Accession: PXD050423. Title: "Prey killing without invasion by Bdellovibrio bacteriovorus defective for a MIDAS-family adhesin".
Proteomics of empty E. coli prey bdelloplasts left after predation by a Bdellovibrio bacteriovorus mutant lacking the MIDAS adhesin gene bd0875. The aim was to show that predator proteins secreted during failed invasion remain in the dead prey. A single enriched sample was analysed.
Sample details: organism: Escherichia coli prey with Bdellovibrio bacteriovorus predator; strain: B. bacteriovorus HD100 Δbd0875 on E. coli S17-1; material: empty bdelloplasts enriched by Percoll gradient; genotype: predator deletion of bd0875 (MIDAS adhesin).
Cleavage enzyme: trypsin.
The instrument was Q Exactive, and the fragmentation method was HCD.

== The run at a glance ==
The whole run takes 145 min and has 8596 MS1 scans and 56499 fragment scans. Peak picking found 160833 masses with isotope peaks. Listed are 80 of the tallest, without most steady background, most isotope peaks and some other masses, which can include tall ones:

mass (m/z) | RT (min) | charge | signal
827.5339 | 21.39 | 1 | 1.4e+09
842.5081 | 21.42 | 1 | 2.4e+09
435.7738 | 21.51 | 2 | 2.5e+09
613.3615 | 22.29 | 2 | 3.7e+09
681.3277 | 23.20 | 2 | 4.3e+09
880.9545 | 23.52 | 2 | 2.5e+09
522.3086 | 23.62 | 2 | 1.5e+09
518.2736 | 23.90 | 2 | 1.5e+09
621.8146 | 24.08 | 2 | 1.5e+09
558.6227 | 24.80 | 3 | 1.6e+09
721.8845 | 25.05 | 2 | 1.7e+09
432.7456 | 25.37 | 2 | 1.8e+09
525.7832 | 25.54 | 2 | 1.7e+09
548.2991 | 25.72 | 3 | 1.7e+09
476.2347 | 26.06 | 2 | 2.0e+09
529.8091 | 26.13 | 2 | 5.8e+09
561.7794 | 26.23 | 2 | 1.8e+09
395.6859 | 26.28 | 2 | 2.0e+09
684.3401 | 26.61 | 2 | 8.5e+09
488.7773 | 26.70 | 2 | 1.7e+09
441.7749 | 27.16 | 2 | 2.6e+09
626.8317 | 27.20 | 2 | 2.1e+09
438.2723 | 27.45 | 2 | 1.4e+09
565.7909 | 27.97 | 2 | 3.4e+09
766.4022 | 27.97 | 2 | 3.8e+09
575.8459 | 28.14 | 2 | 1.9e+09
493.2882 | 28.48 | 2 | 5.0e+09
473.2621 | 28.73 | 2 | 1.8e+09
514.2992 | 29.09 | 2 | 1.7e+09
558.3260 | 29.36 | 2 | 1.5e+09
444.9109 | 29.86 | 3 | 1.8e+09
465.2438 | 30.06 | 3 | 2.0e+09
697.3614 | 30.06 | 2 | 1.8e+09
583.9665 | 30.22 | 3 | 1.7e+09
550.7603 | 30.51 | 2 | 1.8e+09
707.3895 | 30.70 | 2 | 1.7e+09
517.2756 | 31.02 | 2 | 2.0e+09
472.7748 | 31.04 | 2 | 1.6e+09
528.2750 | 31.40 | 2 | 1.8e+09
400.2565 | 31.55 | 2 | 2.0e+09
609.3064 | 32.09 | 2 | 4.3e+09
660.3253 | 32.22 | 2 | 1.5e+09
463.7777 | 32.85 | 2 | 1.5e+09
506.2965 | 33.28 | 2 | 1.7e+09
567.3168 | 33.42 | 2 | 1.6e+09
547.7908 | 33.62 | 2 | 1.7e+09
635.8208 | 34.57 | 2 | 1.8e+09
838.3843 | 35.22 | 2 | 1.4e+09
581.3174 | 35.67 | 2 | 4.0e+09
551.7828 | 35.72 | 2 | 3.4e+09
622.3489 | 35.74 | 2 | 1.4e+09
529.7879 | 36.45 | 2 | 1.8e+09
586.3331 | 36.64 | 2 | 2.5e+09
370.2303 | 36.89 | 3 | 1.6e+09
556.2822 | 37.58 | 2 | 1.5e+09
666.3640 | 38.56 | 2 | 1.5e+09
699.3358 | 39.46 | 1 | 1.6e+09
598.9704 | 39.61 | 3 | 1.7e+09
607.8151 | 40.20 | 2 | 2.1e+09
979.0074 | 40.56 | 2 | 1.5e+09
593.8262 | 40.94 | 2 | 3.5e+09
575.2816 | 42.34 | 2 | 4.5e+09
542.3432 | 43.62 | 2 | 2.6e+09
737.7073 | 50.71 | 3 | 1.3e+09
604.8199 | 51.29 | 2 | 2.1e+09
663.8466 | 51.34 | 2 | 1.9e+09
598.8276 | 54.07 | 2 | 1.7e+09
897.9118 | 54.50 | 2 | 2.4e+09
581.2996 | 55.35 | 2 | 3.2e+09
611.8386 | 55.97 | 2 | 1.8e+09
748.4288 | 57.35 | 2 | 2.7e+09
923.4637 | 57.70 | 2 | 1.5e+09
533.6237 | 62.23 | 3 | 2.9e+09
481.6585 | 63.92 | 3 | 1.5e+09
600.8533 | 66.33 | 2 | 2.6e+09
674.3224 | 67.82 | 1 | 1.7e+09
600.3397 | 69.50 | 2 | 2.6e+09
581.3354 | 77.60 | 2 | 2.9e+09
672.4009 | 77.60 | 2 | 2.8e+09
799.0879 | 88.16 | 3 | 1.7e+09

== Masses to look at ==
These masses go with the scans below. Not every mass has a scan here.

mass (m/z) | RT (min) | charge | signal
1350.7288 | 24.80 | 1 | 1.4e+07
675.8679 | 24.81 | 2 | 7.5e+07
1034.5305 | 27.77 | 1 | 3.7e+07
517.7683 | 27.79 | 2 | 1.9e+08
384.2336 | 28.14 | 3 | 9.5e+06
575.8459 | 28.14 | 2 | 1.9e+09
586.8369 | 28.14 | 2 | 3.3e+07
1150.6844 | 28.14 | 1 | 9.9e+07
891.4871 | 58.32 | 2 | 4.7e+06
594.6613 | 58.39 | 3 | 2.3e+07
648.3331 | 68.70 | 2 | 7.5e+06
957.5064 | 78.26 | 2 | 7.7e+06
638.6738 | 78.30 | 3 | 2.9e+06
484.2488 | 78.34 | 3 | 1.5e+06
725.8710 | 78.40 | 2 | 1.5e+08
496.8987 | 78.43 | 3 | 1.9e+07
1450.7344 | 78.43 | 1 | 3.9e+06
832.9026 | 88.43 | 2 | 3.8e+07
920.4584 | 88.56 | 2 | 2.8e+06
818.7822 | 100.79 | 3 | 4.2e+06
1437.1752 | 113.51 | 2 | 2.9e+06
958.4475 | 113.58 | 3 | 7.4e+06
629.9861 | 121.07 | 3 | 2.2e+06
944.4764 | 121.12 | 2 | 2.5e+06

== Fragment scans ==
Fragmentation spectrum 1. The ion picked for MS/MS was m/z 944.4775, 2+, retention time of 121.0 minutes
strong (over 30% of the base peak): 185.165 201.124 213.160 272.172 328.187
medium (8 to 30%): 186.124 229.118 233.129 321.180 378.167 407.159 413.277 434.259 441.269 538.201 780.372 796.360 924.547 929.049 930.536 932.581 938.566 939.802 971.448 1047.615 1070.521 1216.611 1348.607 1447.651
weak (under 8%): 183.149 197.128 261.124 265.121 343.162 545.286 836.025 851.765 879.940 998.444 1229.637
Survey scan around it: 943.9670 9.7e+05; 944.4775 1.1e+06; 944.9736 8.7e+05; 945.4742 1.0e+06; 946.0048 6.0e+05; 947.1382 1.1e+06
Putative IDs:
1) IVDIVDYVMNYEISSK	firm
Peaks accounted for: 328.187 = b3, 185.165 = a2, 201.124 = int IS, 213.160 = b2, 229.118 = int DI, 434.259 = y4, 413.277 = a4, 378.167 = int VDY, 321.180 = y3, 1348.607 = y11, 1070.521 = y9, 441.269 = b4, 971.448 = y8, 545.286 = y5-18

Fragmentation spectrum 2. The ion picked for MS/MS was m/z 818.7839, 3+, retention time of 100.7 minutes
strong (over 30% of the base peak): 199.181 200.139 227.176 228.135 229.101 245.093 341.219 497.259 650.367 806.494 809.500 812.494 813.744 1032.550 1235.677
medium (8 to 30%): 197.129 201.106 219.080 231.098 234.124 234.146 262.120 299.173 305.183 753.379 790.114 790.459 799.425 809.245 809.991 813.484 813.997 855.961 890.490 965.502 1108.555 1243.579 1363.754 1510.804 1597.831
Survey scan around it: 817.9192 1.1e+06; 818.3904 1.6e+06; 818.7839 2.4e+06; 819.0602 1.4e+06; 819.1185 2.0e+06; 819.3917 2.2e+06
Putative IDs:
1) IINIASMLSFQGGIRVPSYTASK via the M+1 peak	good
Peaks accounted for: 341.219 = b3, 199.181 = a2, 228.135 = int GGI, 227.176 = b2, 1235.677 = y12, 234.146 = y2, 1597.831 = y15, 753.379 = y7, 1510.804 = y14, 299.173 = int NIA, 305.183 = y3, 799.425 = y15(2+), 855.961 = y16(2+)

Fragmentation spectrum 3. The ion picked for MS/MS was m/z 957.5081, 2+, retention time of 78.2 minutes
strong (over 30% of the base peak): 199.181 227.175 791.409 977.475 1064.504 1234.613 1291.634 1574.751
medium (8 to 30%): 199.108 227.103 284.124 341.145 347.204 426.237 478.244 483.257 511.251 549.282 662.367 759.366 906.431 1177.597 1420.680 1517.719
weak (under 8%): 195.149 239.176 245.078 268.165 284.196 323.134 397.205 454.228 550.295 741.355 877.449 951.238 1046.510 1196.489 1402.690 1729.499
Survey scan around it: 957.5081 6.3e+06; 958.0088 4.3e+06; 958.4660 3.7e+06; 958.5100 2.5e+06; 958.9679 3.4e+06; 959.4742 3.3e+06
Putative IDs:
1) LLIGPEGGLSADEIAMTAR	firm
Peaks accounted for: 1064.504 = y10, 1291.634 = y13, 199.181 = a2, 227.175 = b2, 977.475 = y9, 791.409 = y7, 1574.751 = y16, 1234.613 = y12, 906.431 = y8, 549.282 = y5, 1177.597 = y11, 284.124 = int GPE, 662.367 = y6, 1517.719 = y15, 227.103 = int PE, 1420.680 = y14, 199.108 = int PE-28, 478.244 = y4, 759.366 = y15(2+), 347.204 = y3, 341.145 = int GPEG, 284.196 = int LIG, 454.228 = int PEGGL, 245.078 = int DE, 268.165 = int IGP

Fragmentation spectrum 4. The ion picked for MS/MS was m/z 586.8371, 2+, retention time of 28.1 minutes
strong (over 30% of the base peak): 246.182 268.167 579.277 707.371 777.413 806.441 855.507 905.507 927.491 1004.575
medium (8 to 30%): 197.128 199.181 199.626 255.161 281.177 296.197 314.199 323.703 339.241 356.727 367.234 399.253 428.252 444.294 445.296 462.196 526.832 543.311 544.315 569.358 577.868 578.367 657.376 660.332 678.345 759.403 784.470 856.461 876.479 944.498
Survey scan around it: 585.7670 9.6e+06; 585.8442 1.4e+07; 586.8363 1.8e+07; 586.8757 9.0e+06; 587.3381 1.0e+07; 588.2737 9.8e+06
Putative IDs:
1) APVVVPAGVDVK plus a sodium ion in place of a proton (+21.982 Da), site not determined	tentative
Peaks accounted for: 905.507 = y9, 927.491 = b10, 707.371 = y7, 1004.575 = y10, 806.441 = y8, 268.167 = b3, 246.182 = y2, 197.128 = int PV, 296.197 = int PVV, 339.241 = a4, 462.196 = int PAGVD(na), 367.234 = b4

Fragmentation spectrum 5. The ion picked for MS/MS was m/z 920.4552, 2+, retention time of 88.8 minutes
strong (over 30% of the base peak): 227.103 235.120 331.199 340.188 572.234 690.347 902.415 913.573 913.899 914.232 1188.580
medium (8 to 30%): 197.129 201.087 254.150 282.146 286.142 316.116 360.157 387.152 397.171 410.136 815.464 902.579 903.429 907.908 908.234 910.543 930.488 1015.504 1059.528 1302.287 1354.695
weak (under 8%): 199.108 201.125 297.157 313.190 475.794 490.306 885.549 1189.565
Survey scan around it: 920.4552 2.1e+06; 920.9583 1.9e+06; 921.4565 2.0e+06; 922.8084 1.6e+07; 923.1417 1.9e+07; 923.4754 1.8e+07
Putative IDs:
1) EAVDAPEIIPDPFDPSK	good
Peaks accounted for: 690.347 = y6, 340.188 = int PEI, 902.415 = y8, 331.199 = y3, 572.234 = int PDPFD, 201.087 = b2, 360.157 = int DPF, 1354.695 = y12, 282.146 = b3-18, 1015.504 = y9, 397.171 = b4-18, 286.142 = int AVD, 313.190 = y3-18

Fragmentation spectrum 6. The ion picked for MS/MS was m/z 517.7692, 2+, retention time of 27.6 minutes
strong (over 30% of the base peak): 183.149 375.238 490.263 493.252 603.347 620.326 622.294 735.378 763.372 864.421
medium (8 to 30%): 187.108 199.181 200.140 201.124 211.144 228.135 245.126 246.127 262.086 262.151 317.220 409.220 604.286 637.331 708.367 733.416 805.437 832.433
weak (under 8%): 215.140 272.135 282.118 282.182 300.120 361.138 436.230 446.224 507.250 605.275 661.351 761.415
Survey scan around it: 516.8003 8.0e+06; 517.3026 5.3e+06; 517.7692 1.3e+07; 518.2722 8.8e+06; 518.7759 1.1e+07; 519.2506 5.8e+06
Putative IDs:
1) GITC(cam)IDLSR	firm
Peaks accounted for: 603.347 = y5, 375.238 = y3, 490.263 = y4, 864.421 = y7, 763.372 = y6, 262.151 = y2, 245.126 = y2-17

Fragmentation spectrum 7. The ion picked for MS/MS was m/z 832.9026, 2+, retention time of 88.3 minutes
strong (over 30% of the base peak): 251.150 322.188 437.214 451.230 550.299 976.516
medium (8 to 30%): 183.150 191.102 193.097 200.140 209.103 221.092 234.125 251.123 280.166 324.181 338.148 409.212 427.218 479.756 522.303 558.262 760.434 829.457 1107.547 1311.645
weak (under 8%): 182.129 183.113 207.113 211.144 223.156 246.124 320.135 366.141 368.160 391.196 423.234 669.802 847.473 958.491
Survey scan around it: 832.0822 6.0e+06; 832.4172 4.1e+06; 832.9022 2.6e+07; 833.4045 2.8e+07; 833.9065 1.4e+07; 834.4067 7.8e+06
Putative IDs:
1) IHAEVPLSEMFGYAT	firm
Peaks accounted for: 550.299 = b5, 251.150 = b2, 451.230 = b4, 976.516 = b9, 322.188 = b3, 437.214 = int HAEV, 1107.547 = b10, 522.303 = a5, 479.756 = b9-18(2+), 221.092 = int GY, 338.148 = int HAE, 427.218 = int PLSE, 829.457 = b8-18, 1311.645 = b12, 193.097 = int GY-28, 209.103 = int HA, 760.434 = b7, 183.150 = int PL-28, 558.262 = y5, 191.102 = y2, 368.160 = int FGY, 211.144 = int PL, 958.491 = b9-18, 223.156 = a2, 423.234 = a4, 320.135 = int HAE-18, 847.473 = b8

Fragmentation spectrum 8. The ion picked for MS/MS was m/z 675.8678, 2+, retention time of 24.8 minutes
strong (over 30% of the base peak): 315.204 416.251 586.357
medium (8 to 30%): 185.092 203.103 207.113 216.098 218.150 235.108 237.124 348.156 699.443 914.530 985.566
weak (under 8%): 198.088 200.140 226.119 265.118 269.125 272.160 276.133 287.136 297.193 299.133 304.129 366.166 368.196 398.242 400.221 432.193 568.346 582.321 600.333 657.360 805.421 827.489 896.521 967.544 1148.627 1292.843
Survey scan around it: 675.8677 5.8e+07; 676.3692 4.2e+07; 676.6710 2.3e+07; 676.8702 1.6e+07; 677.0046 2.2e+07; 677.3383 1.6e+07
Putative IDs:
1) TTYASQIGLTPAK	firm
Peaks accounted for: 315.204 = y3, 586.357 = y6, 416.251 = y4, 348.156 = b3-18, 914.530 = y9, 699.443 = y7, 218.150 = y2, 185.092 = b2-18, 207.113 = int YA-28, 203.103 = b2, 985.566 = y10, 216.098 = int SQ, 237.124 = int TY-28, 235.108 = int YA, 272.160 = int GLT, 1148.627 = y11, 265.118 = int TY, 398.242 = y4-18, 297.193 = y3-18, 568.346 = y6-18, 200.140 = y2-18, 287.136 = int ASQ, 896.521 = y9-18, 269.125 = int ASQ-18, 400.221 = int ASQI, 366.166 = b3, 198.088 = int SQ-18

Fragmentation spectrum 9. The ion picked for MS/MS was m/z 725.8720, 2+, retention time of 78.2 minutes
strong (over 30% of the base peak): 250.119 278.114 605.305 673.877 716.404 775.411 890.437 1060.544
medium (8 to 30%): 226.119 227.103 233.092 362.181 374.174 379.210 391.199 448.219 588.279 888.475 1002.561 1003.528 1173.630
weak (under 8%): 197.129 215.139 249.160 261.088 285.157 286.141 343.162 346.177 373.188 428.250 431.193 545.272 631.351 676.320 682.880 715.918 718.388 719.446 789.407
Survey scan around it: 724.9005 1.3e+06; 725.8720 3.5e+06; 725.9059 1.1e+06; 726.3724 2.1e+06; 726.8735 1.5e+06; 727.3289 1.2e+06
Putative IDs:
1) NYLGIDGIPEFGR	firm
Peaks accounted for: 775.411 = y7, 250.119 = a2, 605.305 = y5, 1060.544 = y10, 890.437 = y8, 278.114 = b2, 1173.630 = y11, 391.199 = b3, 379.210 = y3, 588.279 = y5-17, 1003.528 = y9, 227.103 = int PE, 374.174 = b3-17, 448.219 = b4, 362.181 = y3-17, 286.141 = int GID, 373.188 = b3-18, 343.162 = int GIDG, 718.388 = y6, 431.193 = b4-17, 261.088 = b2-17

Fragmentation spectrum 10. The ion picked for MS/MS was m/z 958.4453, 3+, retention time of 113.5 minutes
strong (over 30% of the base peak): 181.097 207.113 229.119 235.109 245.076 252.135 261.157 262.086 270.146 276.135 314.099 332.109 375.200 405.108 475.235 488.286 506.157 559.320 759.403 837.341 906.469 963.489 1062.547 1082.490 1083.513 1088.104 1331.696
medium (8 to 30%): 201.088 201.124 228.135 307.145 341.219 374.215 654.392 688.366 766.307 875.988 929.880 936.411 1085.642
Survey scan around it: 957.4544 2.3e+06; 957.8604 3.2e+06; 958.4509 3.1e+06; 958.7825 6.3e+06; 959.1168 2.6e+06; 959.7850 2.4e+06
Putative IDs:
1) TC(cam)EDFLAVDESFQPTAVGFAEALNNK	firm
Peaks accounted for: 963.489 = y9, 1331.696 = y13, 375.200 = y3, 245.076 = int ED, 759.403 = y7, 314.099 = int DES-18, 837.341 = b7, 207.113 = int SF-28, 405.108 = int C(cam)ED, 270.146 = int PTA, 262.086 = b2, 252.135 = int PTA-18, 559.320 = y5, 1062.547 = y10, 506.157 = b4, 906.469 = y8, 332.109 = int DES, 261.157 = y2, 488.286 = y4, 276.135 = int FQ, 235.109 = int SF, 936.411 = b8, 228.135 = int LN, 201.088 = int AE, 766.307 = b6, 688.366 = y6

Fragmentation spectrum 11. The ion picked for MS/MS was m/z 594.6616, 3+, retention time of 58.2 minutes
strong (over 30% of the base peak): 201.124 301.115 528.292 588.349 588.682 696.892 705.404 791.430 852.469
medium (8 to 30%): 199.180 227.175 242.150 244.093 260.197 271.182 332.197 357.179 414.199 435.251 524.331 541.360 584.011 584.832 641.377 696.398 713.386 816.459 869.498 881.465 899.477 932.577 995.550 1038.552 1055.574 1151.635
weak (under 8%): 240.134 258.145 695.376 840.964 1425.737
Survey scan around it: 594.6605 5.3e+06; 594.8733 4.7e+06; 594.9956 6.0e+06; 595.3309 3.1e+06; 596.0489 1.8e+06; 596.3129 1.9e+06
Putative IDs:
1) TVGDQLLWGAAEPLRR	firm
Peaks accounted for: 791.430 = y14(2+), 705.404 = y12(2+), 301.115 = int GDQ, 528.292 = y9(2+), 852.469 = y8-17, 696.892 = y12-17(2+), 201.124 = b2, 584.832 = y10(2+), 541.360 = y4, 1038.552 = y9-17, 414.199 = int GDQL, 869.498 = y8, 199.180 = int LL-28, 641.377 = y11(2+), 524.331 = y4-17, 1151.635 = y10-17, 227.175 = int LL, 242.150 = int QL, 244.093 = int DQ, 435.251 = y8(2+), 357.179 = int DQL, 696.398 = y12-18(2+), 1055.574 = y9, 271.182 = y4(2+), 840.964 = y15(2+), 258.145 = b3, 240.134 = b3-18

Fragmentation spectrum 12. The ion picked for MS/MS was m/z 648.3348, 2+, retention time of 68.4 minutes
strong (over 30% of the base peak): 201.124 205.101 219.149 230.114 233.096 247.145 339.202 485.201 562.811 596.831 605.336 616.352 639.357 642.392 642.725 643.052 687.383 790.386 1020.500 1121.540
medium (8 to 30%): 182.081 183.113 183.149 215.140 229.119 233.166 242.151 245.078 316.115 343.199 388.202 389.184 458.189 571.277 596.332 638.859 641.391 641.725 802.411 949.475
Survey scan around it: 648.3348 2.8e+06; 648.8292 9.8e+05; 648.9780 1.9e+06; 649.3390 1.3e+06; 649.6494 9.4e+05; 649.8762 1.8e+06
Putative IDs:
1) TMLFDAPLQMK via the M+1 peak	firm
Peaks accounted for: 205.101 = a2, 616.352 = y5, 233.096 = b2, 339.202 = int PLQ, 687.383 = y6, 389.184 = y3-17, 802.411 = y7, 388.202 = y3-18, 949.475 = y8

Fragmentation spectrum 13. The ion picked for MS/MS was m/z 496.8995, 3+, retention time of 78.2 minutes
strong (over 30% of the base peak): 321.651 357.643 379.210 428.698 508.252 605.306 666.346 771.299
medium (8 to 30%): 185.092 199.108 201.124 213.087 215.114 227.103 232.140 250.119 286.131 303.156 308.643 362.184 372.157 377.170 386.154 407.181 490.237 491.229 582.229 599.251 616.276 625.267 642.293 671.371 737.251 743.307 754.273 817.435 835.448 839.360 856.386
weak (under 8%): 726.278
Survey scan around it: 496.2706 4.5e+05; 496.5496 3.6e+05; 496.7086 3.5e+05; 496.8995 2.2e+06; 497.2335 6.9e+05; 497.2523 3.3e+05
Putative IDs:
1) NYLGIDGIPEFGR and a calcium ion in place of two protons (+37.947 Da), position not fixed by the fragments	tentative
Peaks accounted for: 605.306 = y5, 379.210 = y3, 508.252 = y4, 771.299 = b7, 303.156 = y5(2+), 743.307 = a7, 754.273 = b7-17, 490.237 = y4-18, 232.140 = y2, 362.184 = y3-17, 215.114 = y2-17, 250.119 = a2

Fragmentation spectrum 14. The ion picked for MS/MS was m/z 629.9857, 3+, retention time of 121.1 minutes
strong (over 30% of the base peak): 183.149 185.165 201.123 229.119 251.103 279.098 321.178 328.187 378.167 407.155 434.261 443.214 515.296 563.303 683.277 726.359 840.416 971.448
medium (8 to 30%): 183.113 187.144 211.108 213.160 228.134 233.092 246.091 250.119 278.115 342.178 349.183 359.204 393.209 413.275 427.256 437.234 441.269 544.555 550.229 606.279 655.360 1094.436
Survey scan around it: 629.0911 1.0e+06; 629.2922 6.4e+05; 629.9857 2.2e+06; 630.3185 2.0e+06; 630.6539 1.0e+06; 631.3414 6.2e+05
Same neutral mass as scan 1, at another charge and at about the same time. The peaks in common include scan 1's b2, b3, b4, y3, y4 and y8.
Putative IDs:
1) IVDIVDYVMNYEISSK	firm
Peaks accounted for: 328.187 = b3, 185.165 = a2, 321.178 = y3, 971.448 = y8, 434.261 = y4, 378.167 = int VDY, 840.416 = y7, 726.359 = y6, 407.155 = int NYE, 563.303 = y5, 443.214 = int DIVD, 213.160 = b2, 413.275 = a4, 441.269 = b4, 427.256 = int VDIV, 655.360 = b6

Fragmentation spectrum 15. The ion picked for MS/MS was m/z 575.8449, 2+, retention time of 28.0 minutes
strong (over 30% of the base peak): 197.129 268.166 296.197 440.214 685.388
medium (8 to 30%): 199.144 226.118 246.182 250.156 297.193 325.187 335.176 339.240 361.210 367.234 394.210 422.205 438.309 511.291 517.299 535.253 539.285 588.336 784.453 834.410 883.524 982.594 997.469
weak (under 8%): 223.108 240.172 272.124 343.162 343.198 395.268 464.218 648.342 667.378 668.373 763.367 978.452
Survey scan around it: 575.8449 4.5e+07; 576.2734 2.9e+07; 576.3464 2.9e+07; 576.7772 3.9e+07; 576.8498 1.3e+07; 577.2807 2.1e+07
Putative IDs:
1) APVVVPAGVDVK	firm
Peaks accounted for: 685.388 = y7, 440.214 = int PAGVD, 268.166 = b3, 197.129 = int PV, 296.197 = int PVV, 367.234 = b4, 784.453 = y8, 361.210 = y3, 539.285 = int PAGVDV, 246.182 = y2, 339.240 = a4, 325.187 = int VPAG, 226.118 = int PAG, 883.524 = y9, 517.299 = y5, 250.156 = b3-18, 199.144 = int VV, 982.594 = y10, 588.336 = y6, 272.124 = int GVD, 667.378 = y7-18, 343.198 = y7(2+), 343.162 = int AGVD, 395.268 = int PVVV, 240.172 = a3

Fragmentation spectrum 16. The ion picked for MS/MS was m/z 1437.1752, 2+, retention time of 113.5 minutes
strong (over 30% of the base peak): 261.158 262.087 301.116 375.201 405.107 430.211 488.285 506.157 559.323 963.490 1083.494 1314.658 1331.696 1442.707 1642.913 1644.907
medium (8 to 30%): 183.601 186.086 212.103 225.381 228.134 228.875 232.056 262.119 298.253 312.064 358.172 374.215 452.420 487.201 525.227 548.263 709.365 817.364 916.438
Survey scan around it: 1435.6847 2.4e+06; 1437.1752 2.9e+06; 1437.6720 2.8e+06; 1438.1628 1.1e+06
Same neutral mass as scan 10, in a different charge state and at about the same time. Recurring here: that scan's b2, b4, y2, y3, y4, y5, y9 and y13.
Putative IDs:
1) TC(cam)EDFLAVDESFQPTAVGFAEALNNK	good
Peaks accounted for: 405.107 = int C(cam)ED, 1331.696 = y13, 963.490 = y9, 262.087 = b2, 375.201 = y3, 506.157 = b4, 261.158 = y2, 559.323 = y5, 1314.658 = y13-17, 488.285 = y4, 358.172 = y3-17, 228.134 = int LN

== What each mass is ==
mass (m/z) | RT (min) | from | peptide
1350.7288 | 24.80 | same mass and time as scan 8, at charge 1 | TTYASQIGLTPAK
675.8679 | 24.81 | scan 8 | TTYASQIGLTPAK
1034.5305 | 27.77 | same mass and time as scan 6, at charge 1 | GITC(cam)IDLSR
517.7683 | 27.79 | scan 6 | GITC(cam)IDLSR
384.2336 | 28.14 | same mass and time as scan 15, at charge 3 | APVVVPAGVDVK
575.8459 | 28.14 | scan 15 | APVVVPAGVDVK
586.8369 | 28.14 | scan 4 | APVVVPAGVDVK and a sodium ion in place of a proton (+21.982 Da), position not fixed by the fragments (only a guess)
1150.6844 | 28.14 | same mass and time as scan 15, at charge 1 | APVVVPAGVDVK
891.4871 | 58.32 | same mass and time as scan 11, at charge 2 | TVGDQLLWGAAEPLRR
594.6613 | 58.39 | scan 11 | TVGDQLLWGAAEPLRR
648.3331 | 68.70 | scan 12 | TMLFDAPLQMK via the M+1 peak
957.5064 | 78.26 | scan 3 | LLIGPEGGLSADEIAMTAR
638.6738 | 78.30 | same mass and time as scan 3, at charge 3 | LLIGPEGGLSADEIAMTAR
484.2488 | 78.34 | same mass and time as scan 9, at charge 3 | NYLGIDGIPEFGR
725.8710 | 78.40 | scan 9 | NYLGIDGIPEFGR
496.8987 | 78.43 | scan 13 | NYLGIDGIPEFGR and a calcium ion in place of two protons (+37.947 Da), position not fixed by the fragments (only a guess)
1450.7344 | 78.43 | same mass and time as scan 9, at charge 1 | NYLGIDGIPEFGR
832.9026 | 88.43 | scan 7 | IHAEVPLSEMFGYAT
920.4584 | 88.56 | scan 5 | EAVDAPEIIPDPFDPSK
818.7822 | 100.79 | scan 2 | IINIASMLSFQGGIRVPSYTASK via the M+1 peak
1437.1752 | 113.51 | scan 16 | TC(cam)EDFLAVDESFQPTAVGFAEALNNK
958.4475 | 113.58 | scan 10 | TC(cam)EDFLAVDESFQPTAVGFAEALNNK
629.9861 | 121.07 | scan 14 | IVDIVDYVMNYEISSK
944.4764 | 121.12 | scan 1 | IVDIVDYVMNYEISSK